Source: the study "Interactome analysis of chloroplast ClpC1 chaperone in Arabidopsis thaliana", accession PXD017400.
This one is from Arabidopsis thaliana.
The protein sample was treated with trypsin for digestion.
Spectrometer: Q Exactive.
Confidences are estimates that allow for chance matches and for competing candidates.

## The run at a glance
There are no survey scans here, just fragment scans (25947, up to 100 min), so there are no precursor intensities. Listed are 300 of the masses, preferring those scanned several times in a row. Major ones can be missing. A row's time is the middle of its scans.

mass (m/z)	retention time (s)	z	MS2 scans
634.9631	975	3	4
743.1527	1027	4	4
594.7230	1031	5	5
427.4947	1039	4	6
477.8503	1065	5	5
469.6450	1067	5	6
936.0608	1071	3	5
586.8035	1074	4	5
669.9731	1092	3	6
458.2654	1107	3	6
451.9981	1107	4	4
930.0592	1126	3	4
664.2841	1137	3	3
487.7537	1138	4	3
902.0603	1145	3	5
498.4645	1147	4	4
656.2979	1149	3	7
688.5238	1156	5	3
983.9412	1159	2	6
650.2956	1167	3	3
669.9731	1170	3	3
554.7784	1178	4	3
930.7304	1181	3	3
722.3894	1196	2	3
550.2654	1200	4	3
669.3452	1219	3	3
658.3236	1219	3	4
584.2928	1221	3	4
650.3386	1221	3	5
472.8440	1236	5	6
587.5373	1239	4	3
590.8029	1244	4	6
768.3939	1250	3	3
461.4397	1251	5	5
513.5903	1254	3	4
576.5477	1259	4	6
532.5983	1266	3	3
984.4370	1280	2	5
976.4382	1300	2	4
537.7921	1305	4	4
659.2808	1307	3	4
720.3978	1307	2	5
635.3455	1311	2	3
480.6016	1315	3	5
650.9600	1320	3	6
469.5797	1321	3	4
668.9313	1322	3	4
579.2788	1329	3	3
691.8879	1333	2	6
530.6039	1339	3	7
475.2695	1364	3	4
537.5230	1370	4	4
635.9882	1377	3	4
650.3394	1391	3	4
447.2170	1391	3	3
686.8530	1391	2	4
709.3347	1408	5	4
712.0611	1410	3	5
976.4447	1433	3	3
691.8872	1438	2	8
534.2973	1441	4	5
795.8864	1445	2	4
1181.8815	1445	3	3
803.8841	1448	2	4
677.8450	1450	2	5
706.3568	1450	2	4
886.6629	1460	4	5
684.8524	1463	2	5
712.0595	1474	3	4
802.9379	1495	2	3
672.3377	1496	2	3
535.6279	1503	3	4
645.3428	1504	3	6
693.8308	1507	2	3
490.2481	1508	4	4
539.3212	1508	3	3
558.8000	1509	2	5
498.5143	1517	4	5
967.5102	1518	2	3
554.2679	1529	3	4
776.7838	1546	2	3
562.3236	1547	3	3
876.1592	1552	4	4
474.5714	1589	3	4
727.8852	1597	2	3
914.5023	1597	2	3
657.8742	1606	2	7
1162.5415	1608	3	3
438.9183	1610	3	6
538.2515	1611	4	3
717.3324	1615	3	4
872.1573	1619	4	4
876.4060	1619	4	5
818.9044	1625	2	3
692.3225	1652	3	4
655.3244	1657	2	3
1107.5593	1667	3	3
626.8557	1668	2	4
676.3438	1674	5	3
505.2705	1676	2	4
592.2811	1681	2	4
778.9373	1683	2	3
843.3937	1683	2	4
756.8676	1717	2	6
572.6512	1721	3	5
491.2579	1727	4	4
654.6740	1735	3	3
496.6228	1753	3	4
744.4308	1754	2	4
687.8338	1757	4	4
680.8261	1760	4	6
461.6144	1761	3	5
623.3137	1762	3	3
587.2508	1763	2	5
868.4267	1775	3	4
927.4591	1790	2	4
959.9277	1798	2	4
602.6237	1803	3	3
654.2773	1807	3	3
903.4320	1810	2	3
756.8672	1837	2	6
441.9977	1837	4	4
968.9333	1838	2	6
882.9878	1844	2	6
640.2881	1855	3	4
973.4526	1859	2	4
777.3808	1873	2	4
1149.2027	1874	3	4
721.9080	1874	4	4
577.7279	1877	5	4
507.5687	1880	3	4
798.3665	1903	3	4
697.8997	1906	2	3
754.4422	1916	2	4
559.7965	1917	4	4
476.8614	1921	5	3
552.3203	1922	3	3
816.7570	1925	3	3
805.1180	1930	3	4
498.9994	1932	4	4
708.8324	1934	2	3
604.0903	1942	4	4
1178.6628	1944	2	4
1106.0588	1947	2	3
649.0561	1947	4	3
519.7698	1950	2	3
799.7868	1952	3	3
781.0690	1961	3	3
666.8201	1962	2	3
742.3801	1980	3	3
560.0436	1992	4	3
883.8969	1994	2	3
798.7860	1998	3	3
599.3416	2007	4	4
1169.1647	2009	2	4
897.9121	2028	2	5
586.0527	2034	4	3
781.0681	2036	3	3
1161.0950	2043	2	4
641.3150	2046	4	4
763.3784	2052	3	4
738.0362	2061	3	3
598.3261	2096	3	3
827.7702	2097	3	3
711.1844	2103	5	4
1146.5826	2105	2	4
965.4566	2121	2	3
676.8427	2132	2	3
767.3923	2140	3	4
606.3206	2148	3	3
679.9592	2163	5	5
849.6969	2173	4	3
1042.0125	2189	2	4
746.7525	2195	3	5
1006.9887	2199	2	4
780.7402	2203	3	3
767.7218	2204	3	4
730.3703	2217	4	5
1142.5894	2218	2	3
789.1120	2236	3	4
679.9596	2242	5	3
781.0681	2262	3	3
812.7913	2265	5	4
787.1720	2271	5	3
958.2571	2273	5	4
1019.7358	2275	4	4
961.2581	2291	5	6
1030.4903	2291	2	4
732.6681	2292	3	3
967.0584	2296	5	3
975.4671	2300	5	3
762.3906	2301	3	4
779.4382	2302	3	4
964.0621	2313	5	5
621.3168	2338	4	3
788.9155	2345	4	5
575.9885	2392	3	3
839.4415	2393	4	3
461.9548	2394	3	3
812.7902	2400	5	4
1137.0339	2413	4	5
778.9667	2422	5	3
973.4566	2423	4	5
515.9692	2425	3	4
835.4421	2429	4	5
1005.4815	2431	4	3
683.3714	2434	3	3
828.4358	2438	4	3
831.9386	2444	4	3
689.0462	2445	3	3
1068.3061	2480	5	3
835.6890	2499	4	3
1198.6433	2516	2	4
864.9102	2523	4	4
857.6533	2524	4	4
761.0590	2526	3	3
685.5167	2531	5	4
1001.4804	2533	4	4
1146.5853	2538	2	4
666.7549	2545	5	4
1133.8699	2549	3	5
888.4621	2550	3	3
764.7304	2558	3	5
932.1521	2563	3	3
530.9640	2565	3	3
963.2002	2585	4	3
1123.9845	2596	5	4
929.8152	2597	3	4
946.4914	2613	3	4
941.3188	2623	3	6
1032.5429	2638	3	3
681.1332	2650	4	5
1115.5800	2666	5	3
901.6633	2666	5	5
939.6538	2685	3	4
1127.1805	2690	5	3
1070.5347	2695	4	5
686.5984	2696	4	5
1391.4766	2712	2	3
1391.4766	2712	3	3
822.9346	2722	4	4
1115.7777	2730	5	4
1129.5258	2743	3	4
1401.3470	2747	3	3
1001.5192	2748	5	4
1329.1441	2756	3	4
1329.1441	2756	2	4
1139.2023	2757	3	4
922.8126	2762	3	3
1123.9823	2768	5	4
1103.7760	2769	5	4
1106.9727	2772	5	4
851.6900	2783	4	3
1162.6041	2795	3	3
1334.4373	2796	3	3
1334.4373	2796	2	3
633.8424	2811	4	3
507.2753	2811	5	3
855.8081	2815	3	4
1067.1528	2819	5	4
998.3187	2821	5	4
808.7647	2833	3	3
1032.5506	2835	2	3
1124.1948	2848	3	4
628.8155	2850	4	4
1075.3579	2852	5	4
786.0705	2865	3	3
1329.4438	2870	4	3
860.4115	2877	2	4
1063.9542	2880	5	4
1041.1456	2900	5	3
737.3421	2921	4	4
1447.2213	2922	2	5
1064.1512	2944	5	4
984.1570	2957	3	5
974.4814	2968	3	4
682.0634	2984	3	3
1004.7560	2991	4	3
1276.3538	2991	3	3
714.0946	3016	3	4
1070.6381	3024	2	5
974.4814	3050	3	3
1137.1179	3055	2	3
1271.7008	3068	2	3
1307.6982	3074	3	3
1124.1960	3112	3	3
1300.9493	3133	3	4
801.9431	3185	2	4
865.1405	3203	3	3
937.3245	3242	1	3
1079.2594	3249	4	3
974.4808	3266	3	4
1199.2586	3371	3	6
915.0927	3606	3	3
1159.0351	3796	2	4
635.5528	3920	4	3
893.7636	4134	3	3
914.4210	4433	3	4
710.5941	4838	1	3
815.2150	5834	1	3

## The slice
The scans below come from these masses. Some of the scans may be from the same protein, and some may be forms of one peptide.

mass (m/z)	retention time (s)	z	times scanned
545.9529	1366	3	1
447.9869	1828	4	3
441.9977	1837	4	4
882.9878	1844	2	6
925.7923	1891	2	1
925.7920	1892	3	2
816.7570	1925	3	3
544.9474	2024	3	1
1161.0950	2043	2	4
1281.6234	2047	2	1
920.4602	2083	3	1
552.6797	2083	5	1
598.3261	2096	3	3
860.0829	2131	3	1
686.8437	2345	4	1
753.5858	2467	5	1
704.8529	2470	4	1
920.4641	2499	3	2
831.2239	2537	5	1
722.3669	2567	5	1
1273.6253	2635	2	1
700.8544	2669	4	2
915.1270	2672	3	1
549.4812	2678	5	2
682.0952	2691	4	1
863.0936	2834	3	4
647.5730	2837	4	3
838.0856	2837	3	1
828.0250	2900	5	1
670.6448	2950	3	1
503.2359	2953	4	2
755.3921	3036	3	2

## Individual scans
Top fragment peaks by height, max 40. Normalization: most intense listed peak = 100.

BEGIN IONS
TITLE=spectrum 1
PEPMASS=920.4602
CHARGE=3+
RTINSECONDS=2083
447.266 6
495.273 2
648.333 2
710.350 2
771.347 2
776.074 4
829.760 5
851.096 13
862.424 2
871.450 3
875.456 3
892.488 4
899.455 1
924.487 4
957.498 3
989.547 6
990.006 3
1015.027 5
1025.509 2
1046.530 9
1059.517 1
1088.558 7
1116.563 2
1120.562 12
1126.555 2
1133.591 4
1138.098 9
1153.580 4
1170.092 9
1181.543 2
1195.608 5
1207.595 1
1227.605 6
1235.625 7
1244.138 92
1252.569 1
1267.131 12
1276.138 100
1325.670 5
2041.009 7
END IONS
Sequences that fit: {"AHPDVFNMM[Oxidation]LQILEDGRLTDSKGR": "moderate", "AHPDVFNM[Oxidation]MLQILEDGRLTDSKGR": "very weak"}
What each peak is, assuming the first:
y4 447.266
y9 989.547
y9 2+ 495.273
y16 2+ 924.487
y17 2+ 990.006
y19 2+ 1120.562
y20 2+ 1170.092
y21 2+ 1227.605
y22 2+ 1276.138
y22 3+ 851.096
y16-CH4SO 2+ 892.488
y19-CH4SO 2+ 1088.558
y20-CH4SO 2+ 1138.098
y21-CH4SO 2+ 1195.608
y22-CH4SO 2+ 1244.138
y22-H2O 2+ 1267.131

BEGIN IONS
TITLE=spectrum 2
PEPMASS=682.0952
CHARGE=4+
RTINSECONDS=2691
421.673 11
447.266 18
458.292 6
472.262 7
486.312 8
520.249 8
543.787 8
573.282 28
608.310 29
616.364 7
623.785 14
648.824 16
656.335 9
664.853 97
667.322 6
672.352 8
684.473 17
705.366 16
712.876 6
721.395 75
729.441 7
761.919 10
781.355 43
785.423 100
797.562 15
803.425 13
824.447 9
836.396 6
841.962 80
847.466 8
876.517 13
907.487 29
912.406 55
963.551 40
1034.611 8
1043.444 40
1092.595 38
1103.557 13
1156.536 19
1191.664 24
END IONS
Sequences that fit: {"AHPDVFNMMLQILED[Dehydrated]GRLTDSKGR": "very weak", "AHPDVFNMMLQILEDGRLTD[Dehydrated]SKGR": "very weak", "AHPDVFNMMLQILEDGRLT[Dehydrated]DSKGR": "very weak"}
What each peak is, assuming the first:
y4 447.266
y10 2+ 543.787
y11 2+ 608.310
y12 2+ 664.853
y13 2+ 721.395
y14 2+ 785.423
y15 2+ 841.962
y16 2+ 907.487
y19 2+ 1103.557
b5 520.249
b6 667.322
b7 781.355
b8 912.406
b9 1043.444
b10 1156.536
y12-NH3 2+ 656.335
y13-NH3 2+ 712.876

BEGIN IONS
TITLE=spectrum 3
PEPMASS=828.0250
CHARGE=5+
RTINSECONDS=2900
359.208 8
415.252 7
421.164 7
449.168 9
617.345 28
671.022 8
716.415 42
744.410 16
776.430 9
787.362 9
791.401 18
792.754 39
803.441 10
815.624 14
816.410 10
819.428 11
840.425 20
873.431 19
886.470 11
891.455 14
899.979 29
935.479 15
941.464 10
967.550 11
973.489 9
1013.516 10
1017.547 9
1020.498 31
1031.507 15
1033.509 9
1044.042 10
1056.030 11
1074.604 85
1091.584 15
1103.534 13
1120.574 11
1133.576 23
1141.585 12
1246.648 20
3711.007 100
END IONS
Sequences that fit: {"RPYTVVLFDEIEKAHPDVFNMM[Oxidation]LQILEDGRLTDSK": "weak", "RPYTVVLFDEIEKAHPDVFNM[Oxidation]MLQILEDGRLTDSK": "weak"}
What each peak is, assuming the first:
y7 776.430
y8 891.455
y9 1020.498
y10 1133.576
y11 1246.648
y13 2+ 744.410
b5 617.345
b6 716.415
b7 2+ 415.252
b9 1091.584
b15 2+ 899.979
b17 3+ 671.022
y8-H2O 873.431
b19-NH3 2+ 1120.574

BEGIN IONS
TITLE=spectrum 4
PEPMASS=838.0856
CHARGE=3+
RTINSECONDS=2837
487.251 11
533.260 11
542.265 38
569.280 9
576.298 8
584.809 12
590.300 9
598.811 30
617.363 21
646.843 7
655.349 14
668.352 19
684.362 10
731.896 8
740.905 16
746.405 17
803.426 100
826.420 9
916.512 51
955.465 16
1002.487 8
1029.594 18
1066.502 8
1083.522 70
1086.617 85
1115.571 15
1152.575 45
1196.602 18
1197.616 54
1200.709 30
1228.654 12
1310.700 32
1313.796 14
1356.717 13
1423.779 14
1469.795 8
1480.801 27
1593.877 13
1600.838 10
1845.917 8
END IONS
Sequences that fit: {"AHPDVFNMMLQILEDGRLTD[Dehydrated]SK": "very weak", "AHPDVFNMMLQILED[Dehydrated]GRLTDSK": "very weak", "AHPDVFNMMLQILE[Dehydrated]DGRLTDSK": "very weak", "AHPDVFNMMLQILEDGRLT[Dehydrated]DSK": "very weak"}
What each peak is, assuming the first:
y9 1002.487
y10 1115.571
y11 1228.654
y12 1356.717
y13 1469.795
y14 1600.838
y16 1845.917
y20 2+ 1152.575
y6-NH3 684.362

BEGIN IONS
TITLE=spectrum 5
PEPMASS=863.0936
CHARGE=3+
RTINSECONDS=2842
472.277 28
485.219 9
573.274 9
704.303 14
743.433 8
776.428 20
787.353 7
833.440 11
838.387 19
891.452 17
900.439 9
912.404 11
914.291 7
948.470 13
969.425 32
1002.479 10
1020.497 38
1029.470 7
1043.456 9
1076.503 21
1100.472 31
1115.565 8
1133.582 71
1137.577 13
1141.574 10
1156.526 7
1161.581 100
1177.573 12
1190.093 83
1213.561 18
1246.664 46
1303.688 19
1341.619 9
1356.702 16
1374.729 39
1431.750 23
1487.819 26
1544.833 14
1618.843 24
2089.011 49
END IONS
Sequences that fit: {"AHPD[Carbamidomethyl]VFNMMLQILEDGRLTDSK": "weak", "AH[Carbamidomethyl]PDVFNMMLQILEDGRLTDSK": "very weak", "[Carbamidomethyl]-AHPDVFNMMLQILEDGRLTDSK": "very weak"}
What each peak is, assuming the first:
y7 776.428
y8 891.452
y9 1020.497
y10 1133.582
y11 1246.664
y12 1374.729
y13 1487.819
y14 1618.843
y19 2+ 1141.574
y20 2+ 1190.093
b7 838.387
b8 969.425
b8 2+ 485.219
b9 1100.472
b10 1213.561
b11 1341.619
b20 2+ 1177.573
y9-H2O 1002.479
y10-H2O 1115.565
y12-H2O 1356.702

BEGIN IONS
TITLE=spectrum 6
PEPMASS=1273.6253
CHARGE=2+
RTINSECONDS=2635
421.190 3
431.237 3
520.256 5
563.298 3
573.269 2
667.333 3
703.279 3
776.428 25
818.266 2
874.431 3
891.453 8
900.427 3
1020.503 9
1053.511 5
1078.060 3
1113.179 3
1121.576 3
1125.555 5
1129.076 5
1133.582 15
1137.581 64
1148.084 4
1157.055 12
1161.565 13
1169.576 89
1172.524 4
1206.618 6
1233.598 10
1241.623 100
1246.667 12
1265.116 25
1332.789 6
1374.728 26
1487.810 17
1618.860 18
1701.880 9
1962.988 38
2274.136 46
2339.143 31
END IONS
Sequences that fit: {"AHPDVFNM[Oxidation]MLQILEDGRLTDSK": "strong"}
What each peak is:
y5 563.298
y7 776.428
y8 891.453
y9 1020.503
y10 1133.582
y11 1246.667
y12 1374.728
y13 1487.810
y14 1618.860
y20 2+ 1169.576
b5 520.256
b10 1172.524
b20 2+ 1157.055
y8-NH3 874.431
y15-CH4SO 1701.880
y17-CH4SO 1962.988
y20-CH4SO 2274.136
y20-CH4SO 2+ 1137.581
precursor-CH4SO 2+ 1241.623
precursor-NH3 2+ 1265.116
PDVFN internal 573.269

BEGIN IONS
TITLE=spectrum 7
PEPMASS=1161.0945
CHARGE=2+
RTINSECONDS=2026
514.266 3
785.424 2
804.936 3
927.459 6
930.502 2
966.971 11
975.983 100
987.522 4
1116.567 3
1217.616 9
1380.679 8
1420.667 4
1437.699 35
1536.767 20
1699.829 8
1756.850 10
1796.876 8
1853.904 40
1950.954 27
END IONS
Sequences that fit: {"LIGSPPGYVGYTEGGQLTE[Carbamidomethyl]AVR": "moderate"}
What each peak is:
y8 930.502
y9 987.522
y10 1116.567
y11 1217.616
y12 1380.679
y13 1437.699
y14 1536.767
y15 1699.829
y16 1756.850
y17 1853.904
y17 2+ 927.459
y18 1950.954
y18 2+ 975.983
b8 785.424
y4-NH3 514.266
y13-NH3 1420.667
y18-H2O 2+ 966.971

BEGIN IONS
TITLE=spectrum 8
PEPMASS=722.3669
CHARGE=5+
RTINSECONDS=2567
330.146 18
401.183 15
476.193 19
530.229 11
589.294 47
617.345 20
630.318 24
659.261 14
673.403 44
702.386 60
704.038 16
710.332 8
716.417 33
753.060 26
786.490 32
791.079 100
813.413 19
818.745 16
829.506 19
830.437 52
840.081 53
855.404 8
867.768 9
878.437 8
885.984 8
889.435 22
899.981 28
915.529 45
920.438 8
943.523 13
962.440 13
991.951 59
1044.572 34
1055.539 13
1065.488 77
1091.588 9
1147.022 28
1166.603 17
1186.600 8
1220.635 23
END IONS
Sequences that fit: {"RPYTVVLFDEIEKAHPDVFNM[Oxidation]M[Oxidation]LQILEDGR": "strong"}
What each peak is:
y5 589.294
y6 702.386
y7 830.437
y8 943.523
b5 617.345
b6 716.417
b7 829.506
b9 1091.588
b10 1220.635
b15 2+ 899.981
b18 2+ 1055.539
b18 3+ 704.038
b19 3+ 753.060
b20 3+ 791.079
b21 3+ 840.081
y3-NH3 330.146
y7-NH3 813.413

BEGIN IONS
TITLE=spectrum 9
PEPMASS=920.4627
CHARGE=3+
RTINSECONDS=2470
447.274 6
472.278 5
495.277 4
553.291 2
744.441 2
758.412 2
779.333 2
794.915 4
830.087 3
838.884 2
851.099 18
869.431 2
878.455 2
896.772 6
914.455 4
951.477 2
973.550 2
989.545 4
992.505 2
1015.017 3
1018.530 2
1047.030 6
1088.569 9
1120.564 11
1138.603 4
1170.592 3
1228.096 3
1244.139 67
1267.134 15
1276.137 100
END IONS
Sequences that fit: {"AHPDVFNMM[Oxidation]LQILEDGRLTDSKGR": "very weak", "AHPDVFNM[Oxidation]MLQILEDGRLTDSKGR": "very weak"}
What each peak is, assuming the first:
y4 447.274
y9 989.545
y9 2+ 495.277
y18 2+ 1047.030
y19 2+ 1120.564
y22 2+ 1276.137
y22 3+ 851.099
y7-H2O 758.412
y19-CH4SO 2+ 1088.569
y22-CH4SO 2+ 1244.139
y22-H2O 2+ 1267.134
precursor-H2O 3+ 914.455

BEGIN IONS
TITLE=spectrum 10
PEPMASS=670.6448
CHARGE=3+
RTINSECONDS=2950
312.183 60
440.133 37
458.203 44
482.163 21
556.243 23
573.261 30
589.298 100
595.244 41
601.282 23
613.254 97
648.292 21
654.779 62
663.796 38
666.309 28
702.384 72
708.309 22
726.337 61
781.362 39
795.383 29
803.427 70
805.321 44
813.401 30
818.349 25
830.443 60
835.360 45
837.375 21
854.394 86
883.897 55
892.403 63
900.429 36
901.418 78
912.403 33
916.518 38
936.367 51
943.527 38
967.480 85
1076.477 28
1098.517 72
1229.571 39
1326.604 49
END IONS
Sequences that fit: {"AHPDVFNMMLQILEDGR and an aluminium ion in place of three protons (+23.958 Da), position not fixed by the fragments": "strong"}
What each peak is:
y5 613.254
y6 726.337
y7 854.394
y8 967.480
y9 1098.517
y10 1229.571
y13 2+ 795.383
y15 2+ 901.418
y15 3+ 601.282
b7 781.362
b8 912.403
y4-H2O 482.163
y5-H2O 595.244
y7-NH3 837.375
y11-NH3 2+ 663.796
y15-H2O 2+ 892.403

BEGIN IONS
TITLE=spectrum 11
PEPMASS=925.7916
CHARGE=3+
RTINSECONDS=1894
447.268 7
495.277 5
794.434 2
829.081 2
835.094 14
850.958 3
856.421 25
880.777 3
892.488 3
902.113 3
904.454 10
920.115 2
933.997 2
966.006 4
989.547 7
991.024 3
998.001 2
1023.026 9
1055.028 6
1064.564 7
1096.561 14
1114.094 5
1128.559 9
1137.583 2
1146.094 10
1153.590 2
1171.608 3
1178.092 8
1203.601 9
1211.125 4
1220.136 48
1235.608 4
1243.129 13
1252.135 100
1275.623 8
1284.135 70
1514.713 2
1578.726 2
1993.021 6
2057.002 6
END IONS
Relative to scan 10, this peptide measures about 765.44 Da heavier. Moved by the same mass, divided by the ion's charge: that scan's y13 2+ to 1178.092 (y20 2+ here), y15 2+ to 1284.135 (y22 2+ here), y15 3+ to 856.421 (y22 3+ here).
Sequences that fit: {"AHPDVFNM[Oxidation]M[Oxidation]LQILEDGRLTDSKGR": "strong"}
What each peak is:
y4 447.268
y9 989.547
y9 2+ 495.277
y14 2+ 794.434
y17 2+ 998.001
y18 2+ 1055.028
y19 2+ 1128.559
y20 2+ 1178.092
y21 2+ 1235.608
y22 2+ 1284.135
y22 3+ 856.421
y23 3+ 902.113
y17-CH4SO 2+ 966.006
y18-CH4SO 2+ 1023.026
y19-CH4SO 2+ 1096.561
y20-CH4SO 2+ 1146.094
y21-CH4SO 2+ 1203.601
y22-CH4SO 2+ 1252.135
y22-NH3 2+ 1275.623
precursor-CH4SO 3+ 904.454
precursor-NH3 3+ 920.115

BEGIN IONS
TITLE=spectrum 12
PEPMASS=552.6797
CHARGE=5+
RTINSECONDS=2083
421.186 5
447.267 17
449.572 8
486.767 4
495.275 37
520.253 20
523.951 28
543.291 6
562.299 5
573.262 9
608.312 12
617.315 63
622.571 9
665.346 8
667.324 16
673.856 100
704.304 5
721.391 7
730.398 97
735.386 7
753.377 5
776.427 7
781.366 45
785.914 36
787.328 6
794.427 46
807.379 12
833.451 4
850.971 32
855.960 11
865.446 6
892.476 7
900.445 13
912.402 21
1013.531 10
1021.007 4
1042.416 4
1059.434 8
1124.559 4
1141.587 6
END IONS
Relative to scan 11, this peptide measures about 15.99 Da lighter. The peaks in common include scan 11's y4, y9 2+ and y14 2+.
Sequences that fit: {"AHPDVFNMM[Oxidation]LQILEDGRLTDSKGR": "strong"}
What each peak is:
y4 447.267
y5 562.299
y7 776.427
y9 2+ 495.275
y11 2+ 617.315
y12 2+ 673.856
y12 3+ 449.572
y13 2+ 730.398
y14 2+ 794.427
y15 2+ 850.971
b4 421.186
b5 520.253
b6 667.324
b7 781.366
b8 912.402
b9 1059.434
y9-NH3 2+ 486.767
y11-H2O 2+ 608.312
y12-NH3 2+ 665.346
y13-H2O 2+ 721.391
y14-NH3 2+ 785.914
b9-NH3 1042.416
PDVFNM internal 704.304

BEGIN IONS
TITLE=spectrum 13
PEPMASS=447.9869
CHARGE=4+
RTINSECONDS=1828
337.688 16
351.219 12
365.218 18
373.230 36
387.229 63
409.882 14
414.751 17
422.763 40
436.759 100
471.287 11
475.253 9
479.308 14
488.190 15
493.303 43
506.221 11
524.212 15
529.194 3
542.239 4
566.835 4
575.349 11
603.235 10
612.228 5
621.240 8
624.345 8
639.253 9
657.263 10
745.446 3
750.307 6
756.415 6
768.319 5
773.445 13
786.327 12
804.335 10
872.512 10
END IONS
Sequences that fit: {"RRPYTVVLFDEIEK with an aluminium ion in place of three protons (+23.958 Da) (unlocalised)": "weak"}
What each peak is:
y4 542.239
y5 657.263
y6 804.335
b5 2+ 337.688
b6 773.445
b6 2+ 387.229
b7 872.512
b7 2+ 436.759
b8 2+ 493.303
b9 2+ 566.835
b10 2+ 624.345
y5-H2O 639.253
y6-H2O 786.327
b6-NH3 756.415
a6 745.446
VLFD internal 475.253

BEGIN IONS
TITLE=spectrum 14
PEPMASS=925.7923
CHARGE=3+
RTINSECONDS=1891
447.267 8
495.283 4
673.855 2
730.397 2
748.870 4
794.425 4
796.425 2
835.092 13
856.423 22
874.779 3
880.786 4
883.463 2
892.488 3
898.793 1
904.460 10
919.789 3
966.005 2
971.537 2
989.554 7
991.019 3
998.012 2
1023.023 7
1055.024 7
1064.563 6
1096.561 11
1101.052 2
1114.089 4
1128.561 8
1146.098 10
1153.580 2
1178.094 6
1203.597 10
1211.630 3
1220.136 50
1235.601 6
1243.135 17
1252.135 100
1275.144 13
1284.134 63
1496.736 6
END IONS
The same precursor as scan 11 and at about the same time. Shared peaks include that scan's y14 2+, y17 2+, y18 2+, y19 2+, y20 2+, y21 2+, y22 2+ and y22 3+.
Sequences that fit: {"AHPDVFNM[Oxidation]M[Oxidation]LQILEDGRLTDSKGR": "strong"}
What each peak is:
y4 447.267
y9 989.554
y9 2+ 495.283
y12 2+ 673.855
y13 2+ 730.397
y14 2+ 794.425
y17 2+ 998.012
y18 2+ 1055.024
y19 2+ 1128.561
y20 2+ 1178.094
y21 2+ 1235.601
y22 2+ 1284.134
y22 3+ 856.423
y9-H2O 971.537
y17-CH4SO 2+ 966.005
y18-CH4SO 2+ 1023.023
y19-CH4SO 2+ 1096.561
y20-CH4SO 2+ 1146.098
y22-CH4SO 2+ 1252.135
precursor-CH4SO 3+ 904.460
precursor-H2O 3+ 919.789

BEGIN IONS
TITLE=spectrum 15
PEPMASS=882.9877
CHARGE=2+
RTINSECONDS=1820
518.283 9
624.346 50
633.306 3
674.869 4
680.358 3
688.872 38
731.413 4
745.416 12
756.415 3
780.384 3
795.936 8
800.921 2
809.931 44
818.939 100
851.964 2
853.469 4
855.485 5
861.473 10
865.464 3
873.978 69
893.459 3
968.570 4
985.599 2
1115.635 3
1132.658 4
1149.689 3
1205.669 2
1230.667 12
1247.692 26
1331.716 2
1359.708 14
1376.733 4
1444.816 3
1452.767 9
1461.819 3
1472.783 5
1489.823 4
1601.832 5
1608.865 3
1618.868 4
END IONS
Sequences that fit: {"RRPYTVVLFDEIEK": "very strong"}
What each peak is:
y4 518.283
y5 633.306
y6 780.384
y7 893.459
y12 1452.767
y13 1608.865
b8 985.599
b9 1132.658
b10 1247.692
b10 2+ 624.346
b11 1376.733
b11 2+ 688.872
b12 1489.823
b12 2+ 745.416
b13 1618.868
b13 2+ 809.931
y13-H2O 2+ 795.936
b6-NH3 756.415
b7-NH3 855.485
b8-NH3 968.570
b9-NH3 1115.635
b10-NH3 1230.667
b11-NH3 1359.708
b11-NH3 2+ 680.358
b12-NH3 1472.783
b13-NH3 1601.832
b13-H2O 2+ 800.921
a12 1461.819
precursor-H2O 2+ 873.978

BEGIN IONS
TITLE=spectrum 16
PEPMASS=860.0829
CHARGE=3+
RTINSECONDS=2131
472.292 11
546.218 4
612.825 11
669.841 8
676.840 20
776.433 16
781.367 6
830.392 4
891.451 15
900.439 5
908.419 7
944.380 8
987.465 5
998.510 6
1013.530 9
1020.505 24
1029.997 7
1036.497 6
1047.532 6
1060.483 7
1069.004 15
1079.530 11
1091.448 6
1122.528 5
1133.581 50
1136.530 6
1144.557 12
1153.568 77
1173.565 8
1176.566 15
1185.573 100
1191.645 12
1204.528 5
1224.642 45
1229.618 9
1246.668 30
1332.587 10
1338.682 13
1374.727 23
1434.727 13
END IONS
Relative to scan 6, the neutral mass is about 31.99 Da heavier. Recurring here: that scan's y7, y8, y9, y10, y11 and y12. Shifted by that mass, divided by the ion's charge: that scan's b10 to 1204.528, y20 2+ to 1185.573.
Sequences that fit: {"AHPDVFNM[Dioxidation]M[Oxidation]LQILEDGRLTDSK": "strong"}
What each peak is:
y7 776.433
y8 891.451
y9 1020.505
y10 1133.581
y11 1246.668
y12 1374.727
y17 2+ 1029.997
y18 2+ 1079.530
y20 2+ 1185.573
b7 781.367
b8 944.380
b9 1091.448
b9 2+ 546.218
b10 1204.528
b11 1332.587
y11-NH3 1229.618
y18-CH4SO 2+ 1047.532
y20-CH4SO 2+ 1153.568
y20-H2O 2+ 1176.566

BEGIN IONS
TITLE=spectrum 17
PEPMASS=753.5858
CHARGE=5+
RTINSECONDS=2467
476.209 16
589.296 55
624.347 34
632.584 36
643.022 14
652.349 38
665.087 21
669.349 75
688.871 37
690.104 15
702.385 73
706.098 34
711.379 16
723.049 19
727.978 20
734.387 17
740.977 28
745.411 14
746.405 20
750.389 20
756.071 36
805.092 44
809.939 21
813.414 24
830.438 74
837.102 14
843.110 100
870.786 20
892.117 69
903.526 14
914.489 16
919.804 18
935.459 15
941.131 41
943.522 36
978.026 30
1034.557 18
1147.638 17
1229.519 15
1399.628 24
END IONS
Relative to scan 8, the neutral mass is about 156.09 Da heavier. Recurring here: that scan's y5, y6, y7 and y8. Shifted by that mass, divided by the ion's charge: scan 8's b15 2+ to 978.026 (b16 2+ here), b18 3+ to 756.071 (b19 3+ here), b19 3+ to 805.092 (b20 3+ here), b20 3+ to 843.110 (b21 3+ here), b21 3+ to 892.117 (b22 3+ here).
Sequences that fit: {"RRPYTVVLFDEIEKAHPDVFNM[Oxidation]M[Oxidation]LQILEDGR": "very strong"}
What each peak is:
y4 476.209
y5 589.296
y6 702.385
y7 830.438
y8 943.522
b10 2+ 624.347
b11 2+ 688.871
b12 2+ 745.411
b13 2+ 809.939
b16 2+ 978.026
b16 3+ 652.349
b18 3+ 723.049
b19 3+ 756.071
b20 3+ 805.092
b21 3+ 843.110
b22 3+ 892.117
b23 3+ 941.131
y7-NH3 813.414

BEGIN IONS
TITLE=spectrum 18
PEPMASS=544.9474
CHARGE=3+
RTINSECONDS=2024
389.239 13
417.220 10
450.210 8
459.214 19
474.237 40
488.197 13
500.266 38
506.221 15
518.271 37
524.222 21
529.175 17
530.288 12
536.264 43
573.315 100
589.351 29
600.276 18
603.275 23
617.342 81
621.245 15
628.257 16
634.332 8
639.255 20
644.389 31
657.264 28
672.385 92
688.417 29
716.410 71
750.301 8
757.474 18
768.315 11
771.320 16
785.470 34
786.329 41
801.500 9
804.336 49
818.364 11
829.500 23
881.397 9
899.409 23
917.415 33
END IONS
Compared with scan 8, this peptide measures about 1974.98 Da lighter. The peaks in common include that scan's b5, b6 and b7.
Sequences that fit: {"RPYTVVLFDEIEK with an aluminium ion in place of three protons (+23.958 Da); the site is not settled": "strong"}
What each peak is:
y3 389.239
y5 657.264
y6 804.336
y7 917.415
y7 2+ 459.214
b3 417.220
b4 518.271
b5 617.342
b6 716.410
b7 829.500
y5-H2O 639.255
y6-H2O 786.329
y7-H2O 899.409
y7-H2O 2+ 450.210
b4-H2O 500.266
a6 688.417
a7 801.500

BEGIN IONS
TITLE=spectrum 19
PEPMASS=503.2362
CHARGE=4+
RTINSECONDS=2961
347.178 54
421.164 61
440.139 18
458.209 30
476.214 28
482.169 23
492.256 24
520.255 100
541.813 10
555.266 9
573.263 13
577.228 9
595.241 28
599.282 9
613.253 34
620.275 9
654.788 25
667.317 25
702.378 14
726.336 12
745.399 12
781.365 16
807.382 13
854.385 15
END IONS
Sequences that fit: {"AHPDVFNMMLQILEDGR + an aluminium ion in place of three protons (+23.958 Da) (site open)": "weak"}
What each peak is:
y5 613.253
y6 726.336
y7 854.385
b5 520.255
b6 667.317
b7 781.365
y5-H2O 595.241
a5 492.256
DVFN internal 476.214
PDVFN internal 573.263

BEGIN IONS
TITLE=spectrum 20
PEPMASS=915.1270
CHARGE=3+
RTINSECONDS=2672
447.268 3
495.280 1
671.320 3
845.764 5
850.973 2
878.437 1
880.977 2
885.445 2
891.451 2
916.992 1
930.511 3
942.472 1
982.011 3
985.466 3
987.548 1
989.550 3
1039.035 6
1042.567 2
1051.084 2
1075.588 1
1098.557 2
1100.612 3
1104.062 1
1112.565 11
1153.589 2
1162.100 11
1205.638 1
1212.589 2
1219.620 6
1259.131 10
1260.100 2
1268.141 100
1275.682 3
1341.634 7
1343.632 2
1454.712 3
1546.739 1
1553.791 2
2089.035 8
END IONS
Against scan 12, this peptide measures about 16.00 Da lighter. The peaks in common include that scan's y4, y9 2+ and y15 2+.
Sequences that fit: {"AHPDVFNMMLQILEDGRLTDSKGR": "strong"}
What each peak is:
y4 447.268
y9 989.550
y9 2+ 495.280
y15 2+ 850.973
y17 2+ 982.011
y18 2+ 1039.035
y19 2+ 1112.565
y20 2+ 1162.100
y21 2+ 1219.620
y22 2+ 1268.141
y22 3+ 845.764
y23 3+ 891.451
y19-NH3 2+ 1104.062
y20-NH3 2+ 1153.589
y22-H2O 2+ 1259.131

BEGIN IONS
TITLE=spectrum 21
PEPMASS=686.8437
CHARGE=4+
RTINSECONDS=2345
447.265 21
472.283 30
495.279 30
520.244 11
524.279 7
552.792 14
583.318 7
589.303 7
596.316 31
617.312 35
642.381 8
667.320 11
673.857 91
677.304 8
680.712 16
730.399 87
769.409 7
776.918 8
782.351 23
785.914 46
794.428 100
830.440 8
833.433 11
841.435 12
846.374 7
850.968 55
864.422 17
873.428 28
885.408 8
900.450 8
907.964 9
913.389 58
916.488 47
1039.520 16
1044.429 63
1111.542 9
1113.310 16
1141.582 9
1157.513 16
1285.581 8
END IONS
Against scan 20, this peptide measures about 0.99 Da heavier. The peaks in common include that scan's y4, y9 2+ and y15 2+. Shifted by that mass, divided by the ion's charge: scan 20's y18 2+ to 1039.520.
Sequences that fit: {"AHPDVFN[Deamidated]MMLQILEDGRLTDSKGR": "very strong"}
What each peak is:
y4 447.265
y9 2+ 495.279
y10 2+ 552.792
y11 2+ 617.312
y12 2+ 673.857
y13 2+ 730.399
y14 2+ 794.428
y15 2+ 850.968
y16 2+ 916.488
y18 2+ 1039.520
b6 667.320
b7 782.351
b8 913.389
b9 1044.429
b10 1157.513
b11 1285.581
y14-NH3 2+ 785.914

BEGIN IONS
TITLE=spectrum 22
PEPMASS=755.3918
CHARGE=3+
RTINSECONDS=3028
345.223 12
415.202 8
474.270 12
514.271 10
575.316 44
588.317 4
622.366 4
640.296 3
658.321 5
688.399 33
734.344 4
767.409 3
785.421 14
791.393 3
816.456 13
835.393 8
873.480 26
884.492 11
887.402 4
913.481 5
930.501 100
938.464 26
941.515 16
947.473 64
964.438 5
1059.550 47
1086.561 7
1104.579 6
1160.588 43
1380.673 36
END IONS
Sequences that fit: {"LIGSPPGYVGYTEGGQLTEAVR": "very strong"}
What each peak is:
y3 345.223
y4 474.270
y5 575.316
y6 688.399
y7 816.456
y8 873.480
y9 930.501
y10 1059.550
y11 1160.588
y13 1380.673
y18 2+ 947.473
b7 622.366
b8 785.421
b9 884.492
b10 941.515
b11 1104.579
y9-NH3 913.481
y18-H2O 2+ 938.464
b8-H2O 767.409
b11-H2O 1086.561
PPGY internal 415.202
PPGYV internal 514.271

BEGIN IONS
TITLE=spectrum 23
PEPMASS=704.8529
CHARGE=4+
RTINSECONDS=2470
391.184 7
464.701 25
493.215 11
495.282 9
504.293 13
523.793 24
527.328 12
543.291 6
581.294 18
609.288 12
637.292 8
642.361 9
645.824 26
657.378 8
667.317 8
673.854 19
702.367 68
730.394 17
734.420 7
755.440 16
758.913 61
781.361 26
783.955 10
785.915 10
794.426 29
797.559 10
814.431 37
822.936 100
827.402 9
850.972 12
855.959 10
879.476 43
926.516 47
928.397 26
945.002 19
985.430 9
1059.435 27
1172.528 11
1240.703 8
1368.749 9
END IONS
Relative to scan 12, this peptide measures about 57.02 Da heavier. Recurring here: scan 12's b6, b7 and b9. Moved by the same mass, divided by the ion's charge: scan 12's y4 to 504.293, y9 2+ to 523.793, y11 2+ to 645.824, y12 2+ to 702.367, y13 2+ to 758.913.
Sequences that fit: {"AHPDVFNM[Oxidation]MLQILEDGRLTDSK[Carbamidomethyl]GR": "moderate"}
What each peak is:
y4 504.293
y8 2+ 495.282
y9 2+ 523.793
y10 2+ 581.294
y11 2+ 645.824
y12 2+ 702.367
y13 2+ 758.913
y14 2+ 822.936
y15 2+ 879.476
y16 2+ 945.002
b6 667.317
b7 781.361
b7 2+ 391.184
b8 928.397
b8 2+ 464.701
b9 1059.435
b10 1172.528
y14-NH3 2+ 814.431

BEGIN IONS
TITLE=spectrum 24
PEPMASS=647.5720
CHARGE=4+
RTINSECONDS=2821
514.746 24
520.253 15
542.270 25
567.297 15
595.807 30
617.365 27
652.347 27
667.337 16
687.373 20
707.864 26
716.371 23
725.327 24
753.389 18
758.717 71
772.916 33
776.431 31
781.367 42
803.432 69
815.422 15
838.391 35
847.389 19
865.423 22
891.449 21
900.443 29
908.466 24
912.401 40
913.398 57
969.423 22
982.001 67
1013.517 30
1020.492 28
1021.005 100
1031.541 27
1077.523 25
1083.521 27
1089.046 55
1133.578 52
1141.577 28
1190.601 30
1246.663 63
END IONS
Against scan 6, this peptide measures about 41.02 Da heavier. Shared peaks include that scan's b5, y7 and y8.
Sequences that fit: {"AHPDVFNMMLQILE[Carbamidomethyl]DGRLTDSK": "moderate"}
What each peak is:
y7 776.431
y8 891.449
y9 1077.523
y10 1190.601
y10 2+ 595.807
y11 2+ 652.347
y12 2+ 716.371
y13 2+ 772.916
y19 2+ 1141.577
b5 520.253
b7 781.367
b8 912.401
y12-NH3 2+ 707.864

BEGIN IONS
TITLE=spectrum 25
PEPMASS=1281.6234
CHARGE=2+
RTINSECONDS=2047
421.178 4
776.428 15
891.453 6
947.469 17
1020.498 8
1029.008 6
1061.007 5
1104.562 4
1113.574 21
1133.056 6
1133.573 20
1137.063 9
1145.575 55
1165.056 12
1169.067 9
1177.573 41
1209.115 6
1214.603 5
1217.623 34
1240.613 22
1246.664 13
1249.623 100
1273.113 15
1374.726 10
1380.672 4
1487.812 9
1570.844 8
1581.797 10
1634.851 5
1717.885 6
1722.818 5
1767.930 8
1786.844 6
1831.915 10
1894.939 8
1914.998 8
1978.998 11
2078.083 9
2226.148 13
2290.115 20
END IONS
Compared with scan 6, the neutral mass is about 16.00 Da heavier. Shared peaks include that scan's y7, y8, y9, y10, y11, y12 and y13. Shifted by that mass, divided by the ion's charge: that scan's b20 2+ to 1165.056, y14 to 1634.851, y20 2+ to 1177.573.
Sequences that fit: {"AHPDVFNM[Oxidation]M[Oxidation]LQILEDGRLTDSK": "very strong"}
What each peak is:
y7 776.428
y8 891.453
y9 1020.498
y10 1133.573
y11 1246.664
y12 1374.726
y13 1487.812
y14 1634.851
y20 2+ 1177.573
b20 2+ 1165.056
y14-CH4SO 1570.844
y15-CH4SO 1717.885
y16-CH4SO 1831.915
y17-CH4SO 1978.998
y20-CH4SO 2+ 1145.575
y20-NH3 2+ 1169.067
b15-CH4SO 1722.818
precursor-CH4SO 2+ 1249.623
precursor-NH3 2+ 1273.113

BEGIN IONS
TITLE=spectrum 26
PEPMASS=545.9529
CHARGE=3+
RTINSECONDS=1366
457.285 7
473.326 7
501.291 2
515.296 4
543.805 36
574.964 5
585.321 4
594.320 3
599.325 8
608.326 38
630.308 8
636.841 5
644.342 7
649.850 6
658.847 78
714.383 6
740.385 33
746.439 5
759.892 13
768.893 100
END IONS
Sequences that fit: {"VGYTEGGQLTEAVRR": "strong"}
What each peak is:
y9 2+ 515.296
y10 2+ 543.805
y11 2+ 608.326
y12 2+ 658.847
y13 2+ 740.385
y14 2+ 768.893
y6-NH3 714.383
y11-H2O 2+ 599.325
y12-H2O 2+ 649.850
y14-H2O 2+ 759.892

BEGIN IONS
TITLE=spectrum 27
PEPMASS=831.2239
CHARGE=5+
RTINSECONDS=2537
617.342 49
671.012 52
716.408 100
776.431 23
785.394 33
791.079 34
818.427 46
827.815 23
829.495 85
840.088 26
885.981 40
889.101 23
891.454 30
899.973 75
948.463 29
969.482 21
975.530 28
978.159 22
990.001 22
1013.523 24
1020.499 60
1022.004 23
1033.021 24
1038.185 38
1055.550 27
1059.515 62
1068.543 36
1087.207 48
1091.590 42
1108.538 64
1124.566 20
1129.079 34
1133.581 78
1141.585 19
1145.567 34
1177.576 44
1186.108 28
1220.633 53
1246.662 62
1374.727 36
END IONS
Against scan 8, this peptide measures about 544.28 Da heavier. Recurring here: scan 8's b6, b7, b9, b10, b15 2+, b18 2+, b20 3+ and b21 3+. Moved by the same mass: scan 8's y5 to 1133.581 (y10 here), y6 to 1246.662 (y11 here), y7 to 1374.727 (y12 here).
Sequences that fit: {"RPYTVVLFDEIEKAHPDVFNM[Oxidation]M[Oxidation]LQILEDGRLTDSK": "very strong"}
What each peak is:
y7 776.431
y8 891.454
y9 1020.499
y10 1133.581
y11 1246.662
y12 1374.727
y16 2+ 948.463
y17 2+ 1022.004
y20 2+ 1177.576
y25 3+ 978.159
y27 3+ 1059.515
y28 3+ 1108.538
b5 617.342
b6 716.408
b7 829.495
b9 1091.590
b10 1220.633
b15 2+ 899.973
b17 3+ 671.012
b18 2+ 1055.550
b19 2+ 1129.079
b20 2+ 1186.108
b20 3+ 791.079
b21 3+ 840.088
b22 3+ 889.101
b24 3+ 969.482
y17-CH4SO 2+ 990.001
precursor-CH4SO 5+ 818.427
precursor-NH3 5+ 827.815

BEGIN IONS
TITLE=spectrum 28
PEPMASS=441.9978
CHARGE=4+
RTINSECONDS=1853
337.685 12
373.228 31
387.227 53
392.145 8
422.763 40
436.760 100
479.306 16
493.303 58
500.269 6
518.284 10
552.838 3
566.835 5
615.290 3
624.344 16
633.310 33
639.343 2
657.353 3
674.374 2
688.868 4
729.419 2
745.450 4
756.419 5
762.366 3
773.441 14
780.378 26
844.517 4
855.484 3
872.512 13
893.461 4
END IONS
Same neutral mass as scan 15, at another charge. The peaks in common include scan 15's b10 2+, b11 2+, y4, y5, y6 and y7.
Sequences that fit: {"RRPYTVVLFDEIEK": "very strong"}
What each peak is:
y4 518.284
y5 633.310
y6 780.378
y7 893.461
b5 674.374
b5 2+ 337.685
b6 773.441
b6 2+ 387.227
b7 872.512
b7 2+ 436.760
b8 2+ 493.303
b9 2+ 566.835
b10 2+ 624.344
b11 2+ 688.868
y4-H2O 500.269
y6-H2O 762.366
b5-NH3 657.353
b6-NH3 756.419
b7-NH3 855.484
a6 745.450
a7 844.517
FDE internal 392.145

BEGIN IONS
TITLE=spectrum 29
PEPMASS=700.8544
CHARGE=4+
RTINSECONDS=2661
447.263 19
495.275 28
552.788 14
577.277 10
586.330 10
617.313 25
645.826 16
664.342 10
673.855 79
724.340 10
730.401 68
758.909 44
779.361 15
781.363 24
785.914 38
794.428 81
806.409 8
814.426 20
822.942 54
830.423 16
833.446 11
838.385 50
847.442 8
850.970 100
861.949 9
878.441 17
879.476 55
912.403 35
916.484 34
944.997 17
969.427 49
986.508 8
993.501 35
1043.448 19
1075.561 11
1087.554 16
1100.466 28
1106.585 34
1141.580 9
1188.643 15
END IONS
Sequences that fit: {"AH[Carbamidomethyl]PDVFNMMLQILEDGRLTDSKGR": "very weak", "AHPD[Carbamidomethyl]VFNMMLQILEDGRLTDSKGR": "very weak", "[Carbamidomethyl]-AHPDVFNMMLQILEDGRLTDSKGR": "very weak"}
What each peak is, assuming the first:
y4 447.263
y9 2+ 495.275
y10 2+ 552.788
y11 2+ 617.313
y12 2+ 673.855
y13 2+ 730.401
y14 2+ 794.428
y15 2+ 850.970
y16 2+ 916.484
b5 577.277
b6 724.340
b7 838.385
b8 969.427
b9 1100.466
y10-NH3 1087.554
y14-NH3 2+ 785.914

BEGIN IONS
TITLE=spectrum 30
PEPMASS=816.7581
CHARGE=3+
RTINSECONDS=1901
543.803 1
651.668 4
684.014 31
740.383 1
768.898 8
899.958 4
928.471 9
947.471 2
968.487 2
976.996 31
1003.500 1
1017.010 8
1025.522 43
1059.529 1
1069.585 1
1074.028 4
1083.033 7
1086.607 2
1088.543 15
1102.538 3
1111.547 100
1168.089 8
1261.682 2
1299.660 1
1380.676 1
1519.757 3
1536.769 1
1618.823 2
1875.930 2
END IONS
Sequences that fit: {"LIGS[Formyl]PPGYVGYTEGGQLTEAVRR": "weak"}
What each peak is:
y10 1086.607
y10 2+ 543.803
y13 2+ 740.383
y14 1536.769
y14 2+ 768.898
y16 2+ 899.958
y17 2+ 928.471
y18 2+ 976.996
y19 2+ 1025.522
y20 2+ 1083.033
y21 2+ 1111.547
y22 2+ 1168.089
y10-NH3 1069.585
y12-NH3 1299.660
y14-NH3 1519.757
y15-NH3 1618.823
y18-NH3 2+ 968.487
y19-NH3 2+ 1017.010
y20-H2O 2+ 1074.028
y21-H2O 2+ 1102.538

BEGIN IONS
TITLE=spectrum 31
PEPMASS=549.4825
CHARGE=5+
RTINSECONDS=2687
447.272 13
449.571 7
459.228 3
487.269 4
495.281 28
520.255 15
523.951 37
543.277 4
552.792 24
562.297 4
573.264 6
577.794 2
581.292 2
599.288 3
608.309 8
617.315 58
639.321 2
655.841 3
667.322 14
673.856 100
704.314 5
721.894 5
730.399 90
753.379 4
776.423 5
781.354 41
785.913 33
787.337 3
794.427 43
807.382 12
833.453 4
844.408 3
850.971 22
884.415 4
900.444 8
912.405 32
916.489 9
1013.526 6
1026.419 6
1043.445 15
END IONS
The same neutral mass as scan 20, at another charge and at about the same time. Shared peaks include scan 20's y4, y9 2+ and y15 2+.
Sequences that fit: {"AHPDVFNMMLQILEDGRLTDSKGR": "very strong"}
What each peak is:
y4 447.272
y5 562.297
y7 776.423
y9 2+ 495.281
y10 2+ 552.792
y11 2+ 617.315
y12 2+ 673.856
y12 3+ 449.571
y13 2+ 730.399
y13 3+ 487.269
y14 2+ 794.427
y15 2+ 850.971
y16 2+ 916.489
b5 520.255
b6 667.322
b8 912.405
b9 1043.445
y11-H2O 2+ 608.309
y14-NH3 2+ 785.913
b9-NH3 1026.419
a8 884.415
PDVF internal 459.228
PDVFN internal 573.264
PDVFNM internal 704.314

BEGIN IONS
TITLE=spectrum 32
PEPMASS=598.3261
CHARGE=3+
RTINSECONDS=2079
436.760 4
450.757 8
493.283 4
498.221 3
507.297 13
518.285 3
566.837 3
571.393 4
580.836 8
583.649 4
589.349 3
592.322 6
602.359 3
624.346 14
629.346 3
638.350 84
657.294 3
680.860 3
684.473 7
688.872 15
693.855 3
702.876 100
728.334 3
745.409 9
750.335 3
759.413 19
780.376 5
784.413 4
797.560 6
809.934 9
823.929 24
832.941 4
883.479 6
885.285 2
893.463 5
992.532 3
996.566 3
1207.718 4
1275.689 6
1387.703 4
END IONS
Against scan 28, this peptide measures about 27.99 Da heavier. Recurring here: scan 28's y4, y6 and y7. Shifted by that mass, divided by the ion's charge: that scan's b7 2+ to 450.757, b8 2+ to 507.297, b9 2+ to 580.836, b10 2+ to 638.350, b11 2+ to 702.876.
Sequences that fit: {"RRPYT[Formyl]VVLFDEIEK": "weak", "[Formyl]-RRPYTVVLFDEIEK": "very weak"}
What each peak is, assuming the first:
y4 518.285
y6 780.376
y7 893.463
y8 992.532
b7 2+ 450.757
b8 2+ 507.297
b9 2+ 580.836
b10 1275.689
b10 2+ 638.350
b11 2+ 702.876
b12 2+ 759.413
b13 2+ 823.929
y13-H2O 2+ 809.934
b6-NH3 784.413
b7-NH3 883.479
b8-NH3 996.566
b10-H2O 2+ 629.346
b11-NH3 1387.703
b11-H2O 2+ 693.855
precursor-H2O 3+ 592.322

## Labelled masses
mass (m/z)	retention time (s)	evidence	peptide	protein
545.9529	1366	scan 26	VGYTEGGQLTEAVRR	CLPC1 (or a close relative)
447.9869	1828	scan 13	RRPYTVVLFDEIEK + an aluminium ion in place of three protons (+23.958 Da) (site open) (only a guess)	CLPC1, if the peptide is right
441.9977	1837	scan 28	RRPYTVVLFDEIEK	CLPC1
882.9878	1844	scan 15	RRPYTVVLFDEIEK	CLPC1
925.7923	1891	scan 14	AHPDVFNM[Oxidation]M[Oxidation]LQILEDGRLTDSKGR	CLPC1 (or a close relative)
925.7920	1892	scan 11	AHPDVFNM[Oxidation]M[Oxidation]LQILEDGRLTDSKGR	CLPC1 (or a close relative)
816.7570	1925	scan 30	LIGS[Formyl]PPGYVGYTEGGQLTEAVRR (only a guess)	CLPC1 (or a close relative), if the peptide is right
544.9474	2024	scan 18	RPYTVVLFDEIEK with an aluminium ion in place of three protons (+23.958 Da) (unlocalised)	CLPC1
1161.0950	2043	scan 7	LIGSPPGYVGYTEGGQLTE[Carbamidomethyl]AVR (uncertain)	CLPC1 (or a close relative), if the peptide is right
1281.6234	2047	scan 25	AHPDVFNM[Oxidation]M[Oxidation]LQILEDGRLTDSK	CLPC1 (or a close relative)
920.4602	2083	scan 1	AHPDVFNMM[Oxidation]LQILEDGRLTDSKGR (site uncertain)	CLPC1 (or a close relative)
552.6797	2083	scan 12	AHPDVFNMM[Oxidation]LQILEDGRLTDSKGR	CLPC1 (or a close relative)
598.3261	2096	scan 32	RRPYT[Formyl]VVLFDEIEK (uncertain)	CLPC1, if the peptide is right
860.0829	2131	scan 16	AHPDVFNM[Dioxidation]M[Oxidation]LQILEDGRLTDSK	CLPC1 (or a close relative)
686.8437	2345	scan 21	AHPDVFN[Deamidated]MMLQILEDGRLTDSKGR	CLPC1 (or a close relative)
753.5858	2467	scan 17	RRPYTVVLFDEIEKAHPDVFNM[Oxidation]M[Oxidation]LQILEDGR	CLPC1
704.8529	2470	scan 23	AHPDVFNM[Oxidation]MLQILEDGRLTDSK[Carbamidomethyl]GR (uncertain)	CLPC1 (or a close relative), if the peptide is right
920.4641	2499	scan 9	AHPDVFNMM[Oxidation]LQILEDGRLTDSKGR (only a guess)	CLPC1 (or a close relative), if the peptide is right
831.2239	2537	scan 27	RPYTVVLFDEIEKAHPDVFNM[Oxidation]M[Oxidation]LQILEDGRLTDSK	CLPC1
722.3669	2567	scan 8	RPYTVVLFDEIEKAHPDVFNM[Oxidation]M[Oxidation]LQILEDGR	CLPC1
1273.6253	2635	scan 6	AHPDVFNM[Oxidation]MLQILEDGRLTDSK	CLPC1 (or a close relative)
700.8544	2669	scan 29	AH[Carbamidomethyl]PDVFNMMLQILEDGRLTDSKGR (only a guess)	CLPC1 (or a close relative), if the peptide is right
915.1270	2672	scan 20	AHPDVFNMMLQILEDGRLTDSKGR	CLPC1 (or a close relative)
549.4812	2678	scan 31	AHPDVFNMMLQILEDGRLTDSKGR	CLPC1 (or a close relative)
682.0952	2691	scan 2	AHPDVFNMMLQILED[Dehydrated]GRLTDSKGR (only a guess)	CLPC1 (or a close relative), if the peptide is right
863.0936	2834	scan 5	AHPD[Carbamidomethyl]VFNMMLQILEDGRLTDSK (only a guess)	CLPC1 (or a close relative), if the peptide is right
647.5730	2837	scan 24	AHPDVFNMMLQILE[Carbamidomethyl]DGRLTDSK (uncertain)	CLPC1 (or a close relative), if the peptide is right
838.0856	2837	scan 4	AHPDVFNMMLQILEDGRLTD[Dehydrated]SK (only a guess)	CLPC1 (or a close relative), if the peptide is right
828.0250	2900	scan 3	RPYTVVLFDEIEKAHPDVFNMM[Oxidation]LQILEDGRLTDSK (site uncertain)	CLPC1
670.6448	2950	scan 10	AHPDVFNMMLQILEDGR + an aluminium ion in place of three protons (+23.958 Da) (site open)	CLPC1 (or a close relative)
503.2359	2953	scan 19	AHPDVFNMMLQILEDGR, carrying an aluminium ion in place of three protons (+23.958 Da) at an undetermined site (only a guess)	CLPC1 (or a close relative), if the peptide is right
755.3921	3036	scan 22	LIGSPPGYVGYTEGGQLTEAVR	CLPC1 (or a close relative)

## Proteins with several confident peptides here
- Scans 1, 3, 6, 8, 10, 11, 12, 14, 15, 16, 17, 18, 20, 21, 22, 25, 26, 27, 28 and 31: 10 peptides of Chaperone protein ClpC1, chloroplastic (CLPC1, Q9FI56). These scans cover residues 686-745 of its 929 residues. 5 of the peptides could also come from a close relative. Scans 2, 4, 5, 7, 9, 13, 19, 23, 24, 29, 30 and 32 may belong here too.